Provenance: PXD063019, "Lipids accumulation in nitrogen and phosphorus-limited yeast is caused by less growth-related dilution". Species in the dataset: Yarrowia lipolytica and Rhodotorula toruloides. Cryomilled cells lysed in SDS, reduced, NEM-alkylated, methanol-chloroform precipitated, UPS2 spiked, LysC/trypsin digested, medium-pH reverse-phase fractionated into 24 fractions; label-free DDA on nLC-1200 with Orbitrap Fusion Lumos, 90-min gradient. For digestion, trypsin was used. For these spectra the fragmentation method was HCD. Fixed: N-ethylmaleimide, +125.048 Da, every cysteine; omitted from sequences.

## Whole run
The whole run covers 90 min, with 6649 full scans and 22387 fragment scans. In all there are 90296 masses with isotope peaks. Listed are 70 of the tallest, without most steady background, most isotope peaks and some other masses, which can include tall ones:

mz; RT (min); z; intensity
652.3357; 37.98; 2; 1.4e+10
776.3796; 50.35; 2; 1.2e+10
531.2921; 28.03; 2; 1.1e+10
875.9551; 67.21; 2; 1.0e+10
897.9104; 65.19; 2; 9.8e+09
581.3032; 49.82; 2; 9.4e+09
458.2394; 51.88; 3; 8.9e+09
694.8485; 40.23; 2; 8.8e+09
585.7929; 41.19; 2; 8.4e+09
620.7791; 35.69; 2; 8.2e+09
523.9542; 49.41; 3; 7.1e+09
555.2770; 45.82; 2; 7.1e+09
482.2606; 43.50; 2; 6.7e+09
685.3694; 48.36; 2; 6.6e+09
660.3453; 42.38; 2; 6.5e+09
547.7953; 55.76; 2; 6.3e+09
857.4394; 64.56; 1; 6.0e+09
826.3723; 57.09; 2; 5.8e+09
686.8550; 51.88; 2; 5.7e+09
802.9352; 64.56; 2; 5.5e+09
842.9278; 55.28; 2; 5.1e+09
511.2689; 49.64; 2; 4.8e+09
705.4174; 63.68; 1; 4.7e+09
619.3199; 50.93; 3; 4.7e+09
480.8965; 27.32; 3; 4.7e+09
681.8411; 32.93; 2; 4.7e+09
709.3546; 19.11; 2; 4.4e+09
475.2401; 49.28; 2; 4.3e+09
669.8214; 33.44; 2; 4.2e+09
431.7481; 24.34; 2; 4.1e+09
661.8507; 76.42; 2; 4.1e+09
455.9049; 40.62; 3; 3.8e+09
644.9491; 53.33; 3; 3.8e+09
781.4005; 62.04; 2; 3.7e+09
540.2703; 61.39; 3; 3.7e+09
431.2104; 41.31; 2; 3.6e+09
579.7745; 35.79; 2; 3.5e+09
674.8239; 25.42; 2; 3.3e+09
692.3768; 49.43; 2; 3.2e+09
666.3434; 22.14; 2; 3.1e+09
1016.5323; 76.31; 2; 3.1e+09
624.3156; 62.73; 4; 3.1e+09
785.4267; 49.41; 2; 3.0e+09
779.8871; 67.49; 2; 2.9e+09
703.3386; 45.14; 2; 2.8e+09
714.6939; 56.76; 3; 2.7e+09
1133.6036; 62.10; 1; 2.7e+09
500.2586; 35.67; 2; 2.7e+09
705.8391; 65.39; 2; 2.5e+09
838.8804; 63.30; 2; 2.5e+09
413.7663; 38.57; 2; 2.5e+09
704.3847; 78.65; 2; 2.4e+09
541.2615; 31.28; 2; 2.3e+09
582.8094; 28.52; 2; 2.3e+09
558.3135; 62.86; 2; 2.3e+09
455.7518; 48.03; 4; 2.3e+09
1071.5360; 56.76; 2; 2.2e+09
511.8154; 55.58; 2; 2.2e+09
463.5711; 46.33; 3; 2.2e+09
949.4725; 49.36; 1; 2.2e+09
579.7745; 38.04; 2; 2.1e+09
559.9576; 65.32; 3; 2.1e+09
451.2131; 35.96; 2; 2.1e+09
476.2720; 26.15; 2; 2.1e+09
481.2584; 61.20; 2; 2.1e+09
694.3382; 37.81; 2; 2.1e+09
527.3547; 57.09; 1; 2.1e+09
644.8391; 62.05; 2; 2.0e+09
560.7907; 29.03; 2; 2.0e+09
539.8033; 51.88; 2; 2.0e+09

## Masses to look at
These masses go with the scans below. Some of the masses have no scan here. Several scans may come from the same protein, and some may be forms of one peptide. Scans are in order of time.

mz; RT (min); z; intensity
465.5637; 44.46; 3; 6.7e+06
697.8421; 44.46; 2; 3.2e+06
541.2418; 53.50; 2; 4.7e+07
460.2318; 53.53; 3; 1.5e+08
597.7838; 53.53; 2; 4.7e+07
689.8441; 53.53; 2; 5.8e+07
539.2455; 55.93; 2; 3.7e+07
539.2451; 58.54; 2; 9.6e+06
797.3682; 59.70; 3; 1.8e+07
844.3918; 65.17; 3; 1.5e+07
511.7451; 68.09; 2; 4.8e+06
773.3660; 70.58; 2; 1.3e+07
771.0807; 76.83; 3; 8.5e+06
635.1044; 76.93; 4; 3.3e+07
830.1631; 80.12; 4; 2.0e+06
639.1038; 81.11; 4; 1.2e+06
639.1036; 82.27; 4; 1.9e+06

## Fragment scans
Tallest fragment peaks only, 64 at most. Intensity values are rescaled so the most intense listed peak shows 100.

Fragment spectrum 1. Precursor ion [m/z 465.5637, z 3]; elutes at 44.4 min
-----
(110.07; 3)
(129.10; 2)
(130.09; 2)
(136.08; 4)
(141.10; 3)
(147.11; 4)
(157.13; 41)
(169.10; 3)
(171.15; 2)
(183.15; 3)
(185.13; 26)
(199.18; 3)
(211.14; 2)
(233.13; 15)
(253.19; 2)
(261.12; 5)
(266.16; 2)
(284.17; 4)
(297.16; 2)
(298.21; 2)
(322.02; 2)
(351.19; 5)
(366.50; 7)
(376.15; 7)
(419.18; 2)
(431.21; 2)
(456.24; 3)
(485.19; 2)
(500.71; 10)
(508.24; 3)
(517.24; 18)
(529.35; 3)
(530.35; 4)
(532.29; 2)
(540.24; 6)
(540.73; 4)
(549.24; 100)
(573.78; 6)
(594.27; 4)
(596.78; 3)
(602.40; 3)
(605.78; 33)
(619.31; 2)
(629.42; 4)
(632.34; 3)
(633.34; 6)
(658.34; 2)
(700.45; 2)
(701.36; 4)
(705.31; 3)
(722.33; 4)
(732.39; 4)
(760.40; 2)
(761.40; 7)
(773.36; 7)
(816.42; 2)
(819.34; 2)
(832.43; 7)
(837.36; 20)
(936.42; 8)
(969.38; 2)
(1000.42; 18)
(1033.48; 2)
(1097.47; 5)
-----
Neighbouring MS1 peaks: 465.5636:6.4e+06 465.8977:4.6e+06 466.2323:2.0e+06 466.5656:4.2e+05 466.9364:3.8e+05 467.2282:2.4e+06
Best candidate: ALLPYDQYM[Oxidation]HK
ID confidence: very high
Annotation: 110.07 -> H immonium, 129.10 -> y1-H2O+, 130.09 -> y1-NH3+, 136.08 -> Y immonium, 147.11 -> y1+, 157.13 -> a2+, 183.15 -> internal LP-CO, 185.13 -> b2+, 211.14 -> internal LP, 233.13 -> internal PY-CO, 261.12 -> internal PY, 266.16 -> y2-H2O+, 284.17 -> y2+, 298.21 -> b3+, 366.50 -> y8+++, 376.15 -> internal PYD, 419.18 -> y6++, 431.21 -> y3+, 500.71 -> y7++, 517.24 -> y8-CH4SO++, 540.24 -> y8-H2O++, 540.73 -> y8-NH3++, 549.24 -> y8++, 573.78 -> y9-CH4SO++, 594.27 -> y4+, 596.78 -> y9-H2O++, 605.78 -> y9++, 658.34 -> y5-CH4SO+, 705.31 -> y5-NH3+, 722.33 -> y5+, 773.36 -> y6-CH4SO+, 819.34 -> y6-H2O+, 837.36 -> y6+, 936.42 -> y7-CH4SO+, 1000.42 -> y7+, 1033.48 -> y8-CH4SO+, 1097.47 -> y8+

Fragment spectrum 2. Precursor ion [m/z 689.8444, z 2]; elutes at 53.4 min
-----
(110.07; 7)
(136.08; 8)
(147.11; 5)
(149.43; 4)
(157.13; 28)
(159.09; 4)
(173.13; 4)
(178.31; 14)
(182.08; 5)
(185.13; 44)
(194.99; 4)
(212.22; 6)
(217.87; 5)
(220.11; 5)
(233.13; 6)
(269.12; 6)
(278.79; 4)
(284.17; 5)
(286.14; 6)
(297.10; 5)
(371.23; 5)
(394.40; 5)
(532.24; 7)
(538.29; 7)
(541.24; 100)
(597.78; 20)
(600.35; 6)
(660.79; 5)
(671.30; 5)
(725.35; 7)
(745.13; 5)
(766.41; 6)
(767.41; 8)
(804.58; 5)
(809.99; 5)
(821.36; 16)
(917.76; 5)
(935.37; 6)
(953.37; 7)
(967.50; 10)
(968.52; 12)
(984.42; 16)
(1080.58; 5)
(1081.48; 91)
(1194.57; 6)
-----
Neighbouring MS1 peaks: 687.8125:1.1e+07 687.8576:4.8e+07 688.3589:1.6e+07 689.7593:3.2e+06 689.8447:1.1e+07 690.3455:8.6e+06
Relative to scan 1, this peptide measures about 16.00 Da lighter. Recurring here: that scan's b2+, y1+ and y2+. Shifted by that mass, divided by the ion's charge: that scan's y6+ to 821.36, y7+ to 984.42, y8+ to 1081.48, y8++ to 541.24, y9++ to 597.78.
Best candidate: ALLPYDQYMHK
ID confidence: very high
Annotation: 110.07 -> H immonium, 136.08 -> Y immonium, 147.11 -> y1+, 157.13 -> a2+, 185.13 -> b2+, 284.17 -> y2+, 532.24 -> y8-H2O++, 541.24 -> y8++, 597.78 -> y9++, 821.36 -> y6+, 984.42 -> y7+, 1081.48 -> y8+, 1194.57 -> y9+

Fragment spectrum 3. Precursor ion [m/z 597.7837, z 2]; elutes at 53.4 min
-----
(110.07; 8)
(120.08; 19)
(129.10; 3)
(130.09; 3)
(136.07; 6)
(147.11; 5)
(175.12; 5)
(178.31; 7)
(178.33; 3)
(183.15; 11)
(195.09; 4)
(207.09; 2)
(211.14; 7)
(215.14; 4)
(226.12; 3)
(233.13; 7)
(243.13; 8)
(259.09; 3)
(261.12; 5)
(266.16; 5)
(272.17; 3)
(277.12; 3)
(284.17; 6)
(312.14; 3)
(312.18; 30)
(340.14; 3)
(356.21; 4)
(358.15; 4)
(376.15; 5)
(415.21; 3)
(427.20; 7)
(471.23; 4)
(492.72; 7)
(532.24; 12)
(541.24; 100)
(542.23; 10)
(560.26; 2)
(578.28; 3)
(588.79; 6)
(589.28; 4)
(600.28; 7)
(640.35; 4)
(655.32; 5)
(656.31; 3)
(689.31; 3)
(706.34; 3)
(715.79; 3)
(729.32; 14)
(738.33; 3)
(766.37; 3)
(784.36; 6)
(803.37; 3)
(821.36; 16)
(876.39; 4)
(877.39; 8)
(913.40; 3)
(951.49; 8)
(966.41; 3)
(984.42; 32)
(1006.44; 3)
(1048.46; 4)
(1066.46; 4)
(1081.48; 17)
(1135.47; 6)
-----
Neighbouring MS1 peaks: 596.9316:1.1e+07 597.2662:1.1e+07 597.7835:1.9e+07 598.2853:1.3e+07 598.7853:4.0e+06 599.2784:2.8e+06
Compared with scan 2, this peptide measures about 184.12 Da lighter. The two peak together, so the shorter may have broken off the longer in the ion source. Shared peaks include scan 2's y1+, y2+, y6+, y7+, y8+ and y8++.
Best candidate: LPYDQYMHK
ID confidence: very high
Annotation: 110.07 -> H immonium, 129.10 -> y1-H2O+, 130.09 -> y1-NH3+, 136.07 -> Y immonium, 147.11 -> y1+, 183.15 -> a2+, 211.14 -> b2+, 233.13 -> internal PY-CO, 261.12 -> internal PY, 266.16 -> y2-H2O+, 284.17 -> y2+, 376.15 -> internal PYD, 415.21 -> y3+, 492.72 -> y7++, 532.24 -> y8-H2O++, 541.24 -> y8++, 560.26 -> y4-H2O+, 578.28 -> y4+, 689.31 -> y5-NH3+, 706.34 -> y5+, 821.36 -> y6+, 966.41 -> y7-H2O+, 984.42 -> y7+, 1048.46 -> b8+, 1081.48 -> y8+

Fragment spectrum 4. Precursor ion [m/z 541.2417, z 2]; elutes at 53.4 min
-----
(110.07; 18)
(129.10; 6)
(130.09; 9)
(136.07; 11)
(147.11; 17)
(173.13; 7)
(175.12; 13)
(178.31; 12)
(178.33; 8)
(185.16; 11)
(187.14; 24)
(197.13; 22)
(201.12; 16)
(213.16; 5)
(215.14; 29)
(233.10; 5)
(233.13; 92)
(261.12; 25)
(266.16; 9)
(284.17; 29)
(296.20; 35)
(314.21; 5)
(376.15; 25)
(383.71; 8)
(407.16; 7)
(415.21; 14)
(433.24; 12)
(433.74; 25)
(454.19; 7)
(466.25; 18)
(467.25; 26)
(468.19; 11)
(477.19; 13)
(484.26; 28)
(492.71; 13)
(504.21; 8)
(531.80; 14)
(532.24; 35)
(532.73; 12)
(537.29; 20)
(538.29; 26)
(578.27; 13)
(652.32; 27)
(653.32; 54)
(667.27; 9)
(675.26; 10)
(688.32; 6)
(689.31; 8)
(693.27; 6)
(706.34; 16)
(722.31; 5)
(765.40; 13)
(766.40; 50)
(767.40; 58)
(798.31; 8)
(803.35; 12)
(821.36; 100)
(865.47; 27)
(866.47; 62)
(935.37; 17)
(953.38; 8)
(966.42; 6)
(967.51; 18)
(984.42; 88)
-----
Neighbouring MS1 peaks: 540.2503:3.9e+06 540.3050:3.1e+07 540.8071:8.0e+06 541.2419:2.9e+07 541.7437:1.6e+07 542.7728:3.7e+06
Relative to scan 3, this peptide measures about 113.08 Da lighter. The two peak together, so the shorter may have broken off the longer in the ion source. Recurring here: scan 3's y1+, y2+, y3+, y4+, y5+, y6+, y7+ and y7++. Shifted by that mass: scan 3's b8+ to 935.37 (b7+ here).
Best candidate: PYDQYMHK
ID confidence: very high
Annotation: 110.07 -> H immonium, 129.10 -> y1-H2O+, 130.09 -> y1-NH3+, 136.07 -> Y immonium, 147.11 -> y1+, 233.13 -> a2+, 261.12 -> b2+, 266.16 -> y2-H2O+, 284.17 -> y2+, 376.15 -> b3+, 407.16 -> internal YDQ, 415.21 -> y3+, 468.19 -> b7++, 492.71 -> y7++, 504.21 -> b4+, 532.24 -> precursor-H2O++, 532.73 -> precursor-NH3++, 578.27 -> y4+, 667.27 -> b5+, 689.31 -> y5-NH3+, 706.34 -> y5+, 798.31 -> b6+, 803.35 -> y6-H2O+, 821.36 -> y6+, 935.37 -> b7+, 966.42 -> y7-H2O+, 984.42 -> y7+

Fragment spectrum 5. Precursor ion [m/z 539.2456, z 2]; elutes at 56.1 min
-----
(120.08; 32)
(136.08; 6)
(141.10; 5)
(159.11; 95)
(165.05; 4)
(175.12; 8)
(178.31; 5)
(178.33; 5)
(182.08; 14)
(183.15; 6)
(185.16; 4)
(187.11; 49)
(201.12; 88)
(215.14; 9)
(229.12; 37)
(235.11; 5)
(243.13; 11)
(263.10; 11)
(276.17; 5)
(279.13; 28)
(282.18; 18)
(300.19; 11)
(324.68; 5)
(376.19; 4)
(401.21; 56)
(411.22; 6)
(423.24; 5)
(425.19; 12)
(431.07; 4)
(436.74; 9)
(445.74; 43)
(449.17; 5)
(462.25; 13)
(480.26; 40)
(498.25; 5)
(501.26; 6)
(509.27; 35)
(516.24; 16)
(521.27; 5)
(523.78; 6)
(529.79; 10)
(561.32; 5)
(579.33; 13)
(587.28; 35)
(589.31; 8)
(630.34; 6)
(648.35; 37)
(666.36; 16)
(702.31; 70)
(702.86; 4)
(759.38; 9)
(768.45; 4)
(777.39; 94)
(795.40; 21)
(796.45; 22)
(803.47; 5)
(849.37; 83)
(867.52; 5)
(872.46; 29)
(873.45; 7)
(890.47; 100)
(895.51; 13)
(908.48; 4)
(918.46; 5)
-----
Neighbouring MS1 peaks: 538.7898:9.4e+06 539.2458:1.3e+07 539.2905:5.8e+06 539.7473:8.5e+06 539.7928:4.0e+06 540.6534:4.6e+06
Best candidate: DLFDADPER
ID confidence: very high
Annotation: 120.08 -> F immonium, 175.12 -> y1+, 201.12 -> a2+, 229.12 -> b2+, 376.19 -> b3+, 401.21 -> y3+, 425.19 -> y7++, 449.17 -> internal FDAD, 516.24 -> y4+, 587.28 -> y5+, 702.31 -> y6+, 849.37 -> y7+

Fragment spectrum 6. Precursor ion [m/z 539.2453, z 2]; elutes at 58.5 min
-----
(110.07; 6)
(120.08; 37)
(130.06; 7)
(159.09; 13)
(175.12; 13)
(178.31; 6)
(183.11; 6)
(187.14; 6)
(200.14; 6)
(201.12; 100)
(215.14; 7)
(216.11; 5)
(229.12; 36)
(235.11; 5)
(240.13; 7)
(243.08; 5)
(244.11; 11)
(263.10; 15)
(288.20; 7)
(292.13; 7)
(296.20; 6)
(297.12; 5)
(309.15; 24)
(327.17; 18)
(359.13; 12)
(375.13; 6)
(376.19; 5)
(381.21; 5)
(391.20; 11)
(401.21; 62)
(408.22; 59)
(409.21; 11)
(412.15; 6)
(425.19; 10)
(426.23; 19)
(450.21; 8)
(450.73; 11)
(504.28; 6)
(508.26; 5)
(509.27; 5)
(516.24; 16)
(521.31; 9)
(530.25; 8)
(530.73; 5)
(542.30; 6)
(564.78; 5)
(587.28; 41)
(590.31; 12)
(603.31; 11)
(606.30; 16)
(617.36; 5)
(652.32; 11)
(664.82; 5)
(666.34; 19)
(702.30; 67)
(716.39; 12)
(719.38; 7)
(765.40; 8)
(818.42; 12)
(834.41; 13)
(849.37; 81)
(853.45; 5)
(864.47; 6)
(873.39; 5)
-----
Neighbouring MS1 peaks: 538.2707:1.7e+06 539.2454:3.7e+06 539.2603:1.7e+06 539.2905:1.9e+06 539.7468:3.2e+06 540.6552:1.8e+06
The same precursor as scan 5, but 2 min later. The peaks in common include that scan's b3+, y1+, y3+, y4+, y5+, y6+, y7+ and y7++.
Best candidate: DLFDADPER
ID confidence: very high
Annotation: 120.08 -> F immonium, 175.12 -> y1+, 201.12 -> a2+, 229.12 -> b2+, 235.11 -> internal FD-CO, 263.10 -> internal FD, 376.19 -> b3+, 401.21 -> y3+, 425.19 -> y7++, 516.24 -> y4+, 530.73 -> precursor-NH3++, 587.28 -> y5+, 702.30 -> y6+, 849.37 -> y7+
Probably mixed in: RQFSFPHLDAEIR (3+), giving 288.20 -> y2+, 603.31 -> y5+, 666.34 -> b5+, 716.39 -> y6+, 853.45 -> y7+

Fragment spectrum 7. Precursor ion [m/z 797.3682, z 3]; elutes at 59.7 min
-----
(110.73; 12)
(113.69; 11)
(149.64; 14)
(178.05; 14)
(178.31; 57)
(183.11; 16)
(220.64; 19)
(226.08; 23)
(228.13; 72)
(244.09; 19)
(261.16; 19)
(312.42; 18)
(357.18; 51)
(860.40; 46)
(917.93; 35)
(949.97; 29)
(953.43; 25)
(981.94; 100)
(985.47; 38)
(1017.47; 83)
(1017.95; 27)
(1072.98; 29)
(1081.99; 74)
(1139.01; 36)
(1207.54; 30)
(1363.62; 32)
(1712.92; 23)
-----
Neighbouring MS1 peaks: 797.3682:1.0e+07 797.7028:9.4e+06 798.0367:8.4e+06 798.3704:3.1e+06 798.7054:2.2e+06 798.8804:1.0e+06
Best candidate: INEAGADEVQGVLDHM[Oxidation]TDFANK
ID confidence: high
Annotation: 226.08 -> internal NE-H2O, 228.13 -> b2+, 244.09 -> internal NE, 261.16 -> y2+, 357.18 -> b3+, 860.40 -> y15++, 917.93 -> y16++, 953.43 -> y17++, 981.94 -> y18++, 985.47 -> y19-CH4SO++, 1017.47 -> y19++, 1072.98 -> y20-H2O++, 1081.99 -> y20++, 1139.01 -> y21++, 1207.54 -> y10+, 1363.62 -> y12+

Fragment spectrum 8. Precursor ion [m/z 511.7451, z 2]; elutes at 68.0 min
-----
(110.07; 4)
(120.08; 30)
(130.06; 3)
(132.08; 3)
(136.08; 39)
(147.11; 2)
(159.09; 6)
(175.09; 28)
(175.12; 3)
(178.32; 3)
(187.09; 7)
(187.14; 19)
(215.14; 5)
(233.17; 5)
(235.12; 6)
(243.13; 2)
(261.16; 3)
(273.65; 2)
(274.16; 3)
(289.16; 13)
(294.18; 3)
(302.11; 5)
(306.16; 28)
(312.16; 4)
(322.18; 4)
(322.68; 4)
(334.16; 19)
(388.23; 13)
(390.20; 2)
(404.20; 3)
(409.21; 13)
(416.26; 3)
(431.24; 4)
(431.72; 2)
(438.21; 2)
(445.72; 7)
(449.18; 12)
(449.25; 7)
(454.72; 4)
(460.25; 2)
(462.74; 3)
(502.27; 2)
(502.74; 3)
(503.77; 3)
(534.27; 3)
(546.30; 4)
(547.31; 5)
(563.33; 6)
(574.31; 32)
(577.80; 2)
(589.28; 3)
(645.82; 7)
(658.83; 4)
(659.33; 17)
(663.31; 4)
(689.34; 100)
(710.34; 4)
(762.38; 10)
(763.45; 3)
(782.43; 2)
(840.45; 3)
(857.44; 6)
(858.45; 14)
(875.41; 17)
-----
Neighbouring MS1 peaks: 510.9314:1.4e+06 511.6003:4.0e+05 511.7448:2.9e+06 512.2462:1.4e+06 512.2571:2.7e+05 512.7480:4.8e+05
Best candidate: FWDWVGGR
ID confidence: very high
Annotation: 120.08 -> F immonium, 159.09 -> W immonium, 175.12 -> y1+, 289.16 -> y3+, 302.11 -> internal WD, 306.16 -> a2+, 334.16 -> b2+, 388.23 -> y4+, 438.21 -> y7++, 449.18 -> b3+, 502.74 -> precursor-H2O++, 574.31 -> y5+, 689.34 -> y6+, 875.41 -> y7+

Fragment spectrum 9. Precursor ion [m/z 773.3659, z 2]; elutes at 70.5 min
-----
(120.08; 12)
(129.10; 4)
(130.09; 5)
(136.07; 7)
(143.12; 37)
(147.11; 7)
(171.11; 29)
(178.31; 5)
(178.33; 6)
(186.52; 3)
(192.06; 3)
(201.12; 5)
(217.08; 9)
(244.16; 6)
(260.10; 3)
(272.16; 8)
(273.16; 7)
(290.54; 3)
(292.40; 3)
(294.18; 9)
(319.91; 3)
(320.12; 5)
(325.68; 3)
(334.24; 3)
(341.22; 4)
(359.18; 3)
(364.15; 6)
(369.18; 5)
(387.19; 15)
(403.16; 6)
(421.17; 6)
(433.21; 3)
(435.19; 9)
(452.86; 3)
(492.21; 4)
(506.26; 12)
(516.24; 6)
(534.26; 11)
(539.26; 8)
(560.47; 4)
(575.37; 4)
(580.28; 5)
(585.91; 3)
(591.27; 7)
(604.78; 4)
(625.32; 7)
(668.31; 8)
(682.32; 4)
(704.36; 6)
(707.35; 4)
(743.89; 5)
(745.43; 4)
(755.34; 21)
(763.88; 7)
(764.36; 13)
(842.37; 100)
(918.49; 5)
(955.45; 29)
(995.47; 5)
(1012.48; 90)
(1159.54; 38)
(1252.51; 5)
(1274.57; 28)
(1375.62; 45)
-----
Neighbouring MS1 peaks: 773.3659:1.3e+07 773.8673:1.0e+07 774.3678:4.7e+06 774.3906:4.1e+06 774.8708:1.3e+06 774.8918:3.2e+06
Best candidate: AVTDFGISSQ[Deamidated]NMFK
ID confidence: high
Annotation: 120.08 -> F immonium, 129.10 -> y1-H2O+, 130.09 -> y1-NH3+, 143.12 -> a2+, 147.11 -> y1+, 171.11 -> b2+, 201.12 -> internal VT, 217.08 -> internal TD, 244.16 -> a3+, 272.16 -> b3+, 294.18 -> y2+, 320.12 -> internal DFG, 364.15 -> internal TDF, 369.18 -> b4-H2O+, 387.19 -> b4+, 421.17 -> internal TDFG, 433.21 -> internal DFGI, 506.26 -> a5+, 516.24 -> b5-H2O+, 534.26 -> b5+, 539.26 -> y4+, 580.28 -> y10++, 591.27 -> b6+, 668.31 -> y5+, 704.36 -> b7+, 755.34 -> y6+, 764.36 -> precursor-H2O++, 842.37 -> y7+, 955.45 -> y8+, 1012.48 -> y9+, 1159.54 -> y10+, 1274.57 -> y11+, 1375.62 -> y12+

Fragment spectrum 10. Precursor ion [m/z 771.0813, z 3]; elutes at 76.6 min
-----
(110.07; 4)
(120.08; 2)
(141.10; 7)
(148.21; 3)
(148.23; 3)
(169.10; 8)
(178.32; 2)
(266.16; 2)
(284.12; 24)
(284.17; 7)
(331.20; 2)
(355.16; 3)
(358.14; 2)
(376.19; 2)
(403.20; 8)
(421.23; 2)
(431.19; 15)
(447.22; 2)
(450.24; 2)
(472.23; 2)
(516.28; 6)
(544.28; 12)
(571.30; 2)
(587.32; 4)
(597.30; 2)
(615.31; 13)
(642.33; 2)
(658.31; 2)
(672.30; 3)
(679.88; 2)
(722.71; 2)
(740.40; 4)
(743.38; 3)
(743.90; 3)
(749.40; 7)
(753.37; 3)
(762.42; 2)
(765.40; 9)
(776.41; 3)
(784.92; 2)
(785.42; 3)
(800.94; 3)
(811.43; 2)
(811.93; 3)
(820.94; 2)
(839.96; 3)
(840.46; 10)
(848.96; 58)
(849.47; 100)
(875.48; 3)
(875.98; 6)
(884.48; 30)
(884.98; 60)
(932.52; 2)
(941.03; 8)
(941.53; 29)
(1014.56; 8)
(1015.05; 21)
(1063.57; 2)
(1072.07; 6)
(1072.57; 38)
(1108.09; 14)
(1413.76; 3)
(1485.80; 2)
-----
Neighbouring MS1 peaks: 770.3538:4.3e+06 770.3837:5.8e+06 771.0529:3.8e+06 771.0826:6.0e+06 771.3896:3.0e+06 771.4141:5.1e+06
Best candidate: PADFLAPIETQNPIRGGLHHK
ID confidence: high
Annotation: 110.07 -> H immonium, 120.08 -> F immonium, 141.10 -> a2+, 169.10 -> b2+, 266.16 -> y2-H2O+, 284.12 -> b3+, 284.17 -> y2+, 376.19 -> internal DFL, 403.20 -> a4+, 421.23 -> y3+, 431.19 -> b4+, 447.22 -> internal ADFL, 516.28 -> a5+, 544.28 -> b5+, 587.32 -> a6+, 597.30 -> b6-H2O+, 615.31 -> b6+, 743.90 -> y13++, 765.40 -> precursor-NH3+++, 839.96 -> y15-H2O++, 840.46 -> y15-NH3++, 848.96 -> y15++, 849.47 -> y15++ iso1, 875.48 -> y16-H2O++, 884.48 -> y16++, 884.98 -> y16++ iso1, 932.52 -> y17-NH3++, 941.03 -> y17++, 1014.56 -> y18++, 1072.07 -> y19++

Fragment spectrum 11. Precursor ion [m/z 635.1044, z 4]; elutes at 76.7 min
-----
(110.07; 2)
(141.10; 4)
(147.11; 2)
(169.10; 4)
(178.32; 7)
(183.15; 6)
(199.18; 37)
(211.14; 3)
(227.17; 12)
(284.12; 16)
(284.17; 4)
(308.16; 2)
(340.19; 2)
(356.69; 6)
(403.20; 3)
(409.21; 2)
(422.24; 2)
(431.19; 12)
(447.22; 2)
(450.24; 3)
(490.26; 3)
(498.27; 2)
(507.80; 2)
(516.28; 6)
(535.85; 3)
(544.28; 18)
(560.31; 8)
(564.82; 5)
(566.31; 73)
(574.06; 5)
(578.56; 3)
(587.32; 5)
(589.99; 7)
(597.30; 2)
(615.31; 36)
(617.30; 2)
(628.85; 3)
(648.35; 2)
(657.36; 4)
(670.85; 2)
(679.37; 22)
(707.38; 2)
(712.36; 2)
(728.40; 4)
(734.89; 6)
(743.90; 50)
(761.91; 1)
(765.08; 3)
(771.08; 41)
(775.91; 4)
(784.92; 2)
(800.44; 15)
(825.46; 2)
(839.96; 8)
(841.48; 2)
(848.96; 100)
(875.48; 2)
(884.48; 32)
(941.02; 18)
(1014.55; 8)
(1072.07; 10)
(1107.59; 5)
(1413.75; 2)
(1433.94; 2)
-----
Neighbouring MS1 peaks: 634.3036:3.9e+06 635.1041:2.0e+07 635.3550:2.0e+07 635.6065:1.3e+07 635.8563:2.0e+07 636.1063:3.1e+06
Against scan 10, the neutral mass is about 226.17 Da heavier. Recurring here: scan 10's y2+, y13++, y15++, y16++, y17++, y18++ and y19++. Shifted by that mass: that scan's b4+ to 657.36 (b6+ here), b6+ to 841.48 (b8+ here).
Best candidate: LIPADFLAPIETQNPIRGGLHHK
ID confidence: very high
Annotation: 110.07 -> H immonium, 141.10 -> internal PA-CO, 147.11 -> y1+, 169.10 -> internal PA, 183.15 -> internal IP-CO, 199.18 -> a2+, 211.14 -> internal IP, 227.17 -> b2+, 284.12 -> internal PAD, 284.17 -> y2+, 340.19 -> internal PIE, 431.19 -> internal PADF, 447.22 -> internal ADFL, 507.80 -> y9++, 544.28 -> internal PADFL, 564.82 -> y10++, 566.31 -> y15+++, 578.56 -> y21++++, 589.99 -> y16+++, 615.31 -> internal PADFLA, 628.85 -> y11++, 657.36 -> b6+, 679.37 -> y12++, 734.89 -> y13-H2O++, 743.90 -> y13++, 771.08 -> y21+++, 800.44 -> y14++, 839.96 -> y15-H2O++, 841.48 -> b8+, 848.96 -> y15++, 875.48 -> y16-H2O++, 884.48 -> y16++, 941.02 -> y17++, 1014.55 -> y18++, 1072.07 -> y19++, 1107.59 -> y20++

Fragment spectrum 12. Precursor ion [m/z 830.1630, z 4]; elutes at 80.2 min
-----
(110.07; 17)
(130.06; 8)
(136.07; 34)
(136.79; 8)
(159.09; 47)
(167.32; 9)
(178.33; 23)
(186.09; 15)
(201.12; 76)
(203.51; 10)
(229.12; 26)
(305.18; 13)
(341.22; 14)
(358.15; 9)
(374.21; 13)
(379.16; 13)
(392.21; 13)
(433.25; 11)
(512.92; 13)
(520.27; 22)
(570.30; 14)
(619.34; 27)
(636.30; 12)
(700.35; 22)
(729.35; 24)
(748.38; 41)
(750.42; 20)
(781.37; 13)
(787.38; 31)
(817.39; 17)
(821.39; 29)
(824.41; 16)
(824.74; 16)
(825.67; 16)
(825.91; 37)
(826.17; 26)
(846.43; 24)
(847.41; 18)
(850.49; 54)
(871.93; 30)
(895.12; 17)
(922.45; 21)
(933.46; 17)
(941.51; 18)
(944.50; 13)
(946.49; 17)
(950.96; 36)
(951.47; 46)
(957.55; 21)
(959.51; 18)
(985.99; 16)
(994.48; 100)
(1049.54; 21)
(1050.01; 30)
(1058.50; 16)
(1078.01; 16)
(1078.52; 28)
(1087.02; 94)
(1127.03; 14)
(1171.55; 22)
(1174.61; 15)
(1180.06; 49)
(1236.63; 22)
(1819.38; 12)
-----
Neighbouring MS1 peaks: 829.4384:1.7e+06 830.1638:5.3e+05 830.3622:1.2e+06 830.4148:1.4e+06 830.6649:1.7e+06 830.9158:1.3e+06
Best candidate: VSYQTGPIIWGQSGTN[Deamidated]GQHAFYQLIHQGTK
ID confidence: moderate
Runners-up: VSYQTGPIIWGQSGTNGQ[Deamidated]HAFYQLIHQGTK (very low); VSYQTGPIIWGQSGTNGQHAFYQ[Deamidated]LIHQGTK (very low)
These differ only in where the modification sits.
Annotation, assuming the first: 110.07 -> H immonium, 136.07 -> Y immonium, 159.09 -> W immonium, 186.09 -> internal GQ, 305.18 -> y3+, 379.16 -> internal SYQ, 570.30 -> y5+, 636.30 -> b6+, 824.74 -> y22+++, 825.91 -> precursor-NH3++++, 826.17 -> precursor-NH3++++ iso1, 846.43 -> b8+, 871.93 -> y15++, 922.45 -> y16++, 941.51 -> b9-H2O+, 950.96 -> y17++, 951.47 -> y17++ iso1, 959.51 -> b9+, 994.48 -> y18++, 1050.01 -> y19-NH3++, 1058.50 -> y19++, 1078.01 -> y20-H2O++, 1087.02 -> y20++, 1171.55 -> y21-NH3++, 1180.06 -> y21++

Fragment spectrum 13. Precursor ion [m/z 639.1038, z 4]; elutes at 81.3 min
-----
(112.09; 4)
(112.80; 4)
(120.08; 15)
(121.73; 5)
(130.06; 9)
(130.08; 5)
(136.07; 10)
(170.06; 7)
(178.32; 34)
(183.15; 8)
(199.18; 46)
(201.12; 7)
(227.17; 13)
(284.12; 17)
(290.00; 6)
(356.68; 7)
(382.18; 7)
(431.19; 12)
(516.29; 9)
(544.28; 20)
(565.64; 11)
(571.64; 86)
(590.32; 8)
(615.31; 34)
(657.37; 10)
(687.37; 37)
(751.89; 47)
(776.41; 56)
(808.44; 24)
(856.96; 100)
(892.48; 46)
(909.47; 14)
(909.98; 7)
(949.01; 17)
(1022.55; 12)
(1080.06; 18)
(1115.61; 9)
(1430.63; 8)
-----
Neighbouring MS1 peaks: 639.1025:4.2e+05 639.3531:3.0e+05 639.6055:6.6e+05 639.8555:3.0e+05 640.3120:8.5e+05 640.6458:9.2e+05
Best candidate: LIPADFLAPIETQNPIRGGLH[Oxidation]HK
ID confidence: very low
Runners-up: LIPADFLAPIETQNPIRGGLHH[Oxidation]K (very low)
These differ only in where the modification sits.
Annotation, assuming the first: 112.09 -> R-NH3 immonium, 120.08 -> F immonium, 199.18 -> a2+, 227.17 -> b2+, 284.12 -> internal PAD, 431.19 -> internal PADF, 544.28 -> internal PADFL, 571.64 -> y15+++, 615.31 -> internal PADFLA, 657.37 -> b6+, 687.37 -> y12++, 751.89 -> y13++, 776.41 -> y21+++, 808.44 -> y14++, 856.96 -> y15++, 892.48 -> y16++, 949.01 -> y17++, 1022.55 -> y18++, 1080.06 -> y19++

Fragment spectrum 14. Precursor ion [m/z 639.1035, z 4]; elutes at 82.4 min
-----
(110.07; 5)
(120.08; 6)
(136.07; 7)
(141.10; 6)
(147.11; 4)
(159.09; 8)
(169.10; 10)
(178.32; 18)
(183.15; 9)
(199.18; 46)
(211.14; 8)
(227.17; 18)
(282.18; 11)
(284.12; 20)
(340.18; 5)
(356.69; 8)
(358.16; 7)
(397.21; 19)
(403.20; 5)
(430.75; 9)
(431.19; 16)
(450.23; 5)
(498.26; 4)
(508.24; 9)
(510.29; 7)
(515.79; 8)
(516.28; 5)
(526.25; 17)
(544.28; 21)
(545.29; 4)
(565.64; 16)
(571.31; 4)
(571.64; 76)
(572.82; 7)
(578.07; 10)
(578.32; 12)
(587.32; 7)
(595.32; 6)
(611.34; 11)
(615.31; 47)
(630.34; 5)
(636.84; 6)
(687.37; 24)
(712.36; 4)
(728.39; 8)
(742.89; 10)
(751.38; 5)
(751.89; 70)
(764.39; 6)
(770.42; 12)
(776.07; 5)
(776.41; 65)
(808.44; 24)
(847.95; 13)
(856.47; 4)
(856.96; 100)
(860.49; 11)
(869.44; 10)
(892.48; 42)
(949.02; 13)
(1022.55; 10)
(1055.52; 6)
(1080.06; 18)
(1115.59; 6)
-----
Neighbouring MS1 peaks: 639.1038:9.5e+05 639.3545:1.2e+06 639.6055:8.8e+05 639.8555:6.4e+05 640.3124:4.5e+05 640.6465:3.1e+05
Best candidate: LIPADFLAPIETQNPIRGGLH[Oxidation]HK
ID confidence: very low
Runners-up: LIPADFLAPIETQNPIRGGLHH[Oxidation]K (very low); LIPADFLAPIETQNP[Oxidation]IRGGLHHK (very low)
These differ only in where the modification sits.
Annotation, assuming the first: 110.07 -> H immonium, 120.08 -> F immonium, 141.10 -> internal PA-CO, 147.11 -> y1+, 169.10 -> internal PA, 183.15 -> internal IP-CO, 199.18 -> a2+, 211.14 -> internal IP, 227.17 -> b2+, 282.18 -> internal IPA, 284.12 -> internal PAD, 340.18 -> internal PIE, 397.21 -> internal IPAD, 431.19 -> internal PADF, 510.29 -> b5+, 515.79 -> y9++, 544.28 -> internal PADFL, 571.64 -> y15+++, 572.82 -> y10++, 595.32 -> y16+++, 615.31 -> internal PADFLA, 636.84 -> y11++, 687.37 -> y12++, 742.89 -> y13-H2O++, 751.89 -> y13++, 776.41 -> y21+++, 808.44 -> y14++, 847.95 -> y15-H2O++, 856.96 -> y15++, 892.48 -> y16++, 949.02 -> y17++, 1022.55 -> y18++, 1080.06 -> y19++, 1115.59 -> y20++

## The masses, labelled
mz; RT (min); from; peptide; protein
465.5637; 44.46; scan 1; ALLPYDQYM[Oxidation]HK; Glucose-6-phosphate isomerase (A0A2T0A2N0)
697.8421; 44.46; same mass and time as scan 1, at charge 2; ALLPYDQYM[Oxidation]HK; Glucose-6-phosphate isomerase (A0A2T0A2N0)
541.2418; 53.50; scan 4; PYDQYMHK; Glucose-6-phosphate isomerase (A0A2T0A2N0)
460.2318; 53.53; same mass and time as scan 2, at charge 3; ALLPYDQYMHK; Glucose-6-phosphate isomerase (A0A2T0A2N0)
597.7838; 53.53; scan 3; LPYDQYMHK; Glucose-6-phosphate isomerase (A0A2T0A2N0)
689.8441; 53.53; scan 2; ALLPYDQYMHK; Glucose-6-phosphate isomerase (A0A2T0A2N0)
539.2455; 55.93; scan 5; DLFDADPER; Glucose-6-phosphate isomerase (A0A2T0A2N0)
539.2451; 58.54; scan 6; DLFDADPER; Glucose-6-phosphate isomerase (A0A2T0A2N0)
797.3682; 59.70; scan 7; INEAGADEVQGVLDHM[Oxidation]TDFANK; Glucose-6-phosphate isomerase (A0A2T0A2N0)
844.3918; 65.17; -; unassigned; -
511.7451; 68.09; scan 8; FWDWVGGR; Glucose-6-phosphate isomerase (A0A2T0A2N0)
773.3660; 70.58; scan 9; AVTDFGISSQ[Deamidated]NMFK; Glucose-6-phosphate isomerase (A0A2T0A2N0)
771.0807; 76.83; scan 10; PADFLAPIETQNPIRGGLHHK; Glucose-6-phosphate isomerase (A0A2T0A2N0)
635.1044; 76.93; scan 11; LIPADFLAPIETQNPIRGGLHHK; Glucose-6-phosphate isomerase (A0A2T0A2N0)
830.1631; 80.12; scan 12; VSYQTGPIIWGQSGTN[Deamidated]GQHAFYQLIHQGTK (uncertain); Glucose-6-phosphate isomerase (A0A2T0A2N0), if the peptide is right
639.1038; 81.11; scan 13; LIPADFLAPIETQNPIRGGLH[Oxidation]HK (only a guess); Glucose-6-phosphate isomerase (A0A2T0A2N0), if the peptide is right
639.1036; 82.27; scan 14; LIPADFLAPIETQNPIRGGLH[Oxidation]HK (only a guess); Glucose-6-phosphate isomerase (A0A2T0A2N0), if the peptide is right

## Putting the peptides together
- Scans 1, 2, 3, 4, 5, 6, 7, 8, 9, 10 and 11: 9 peptides of Glucose-6-phosphate isomerase (AAT19DRAFT_9589, A0A2T0A2N0). These scans cover residues 30-38, 116-137, 254-275, 339-349 and 403-425 of its 551 residues. Scans 12, 13 and 14 may belong here too.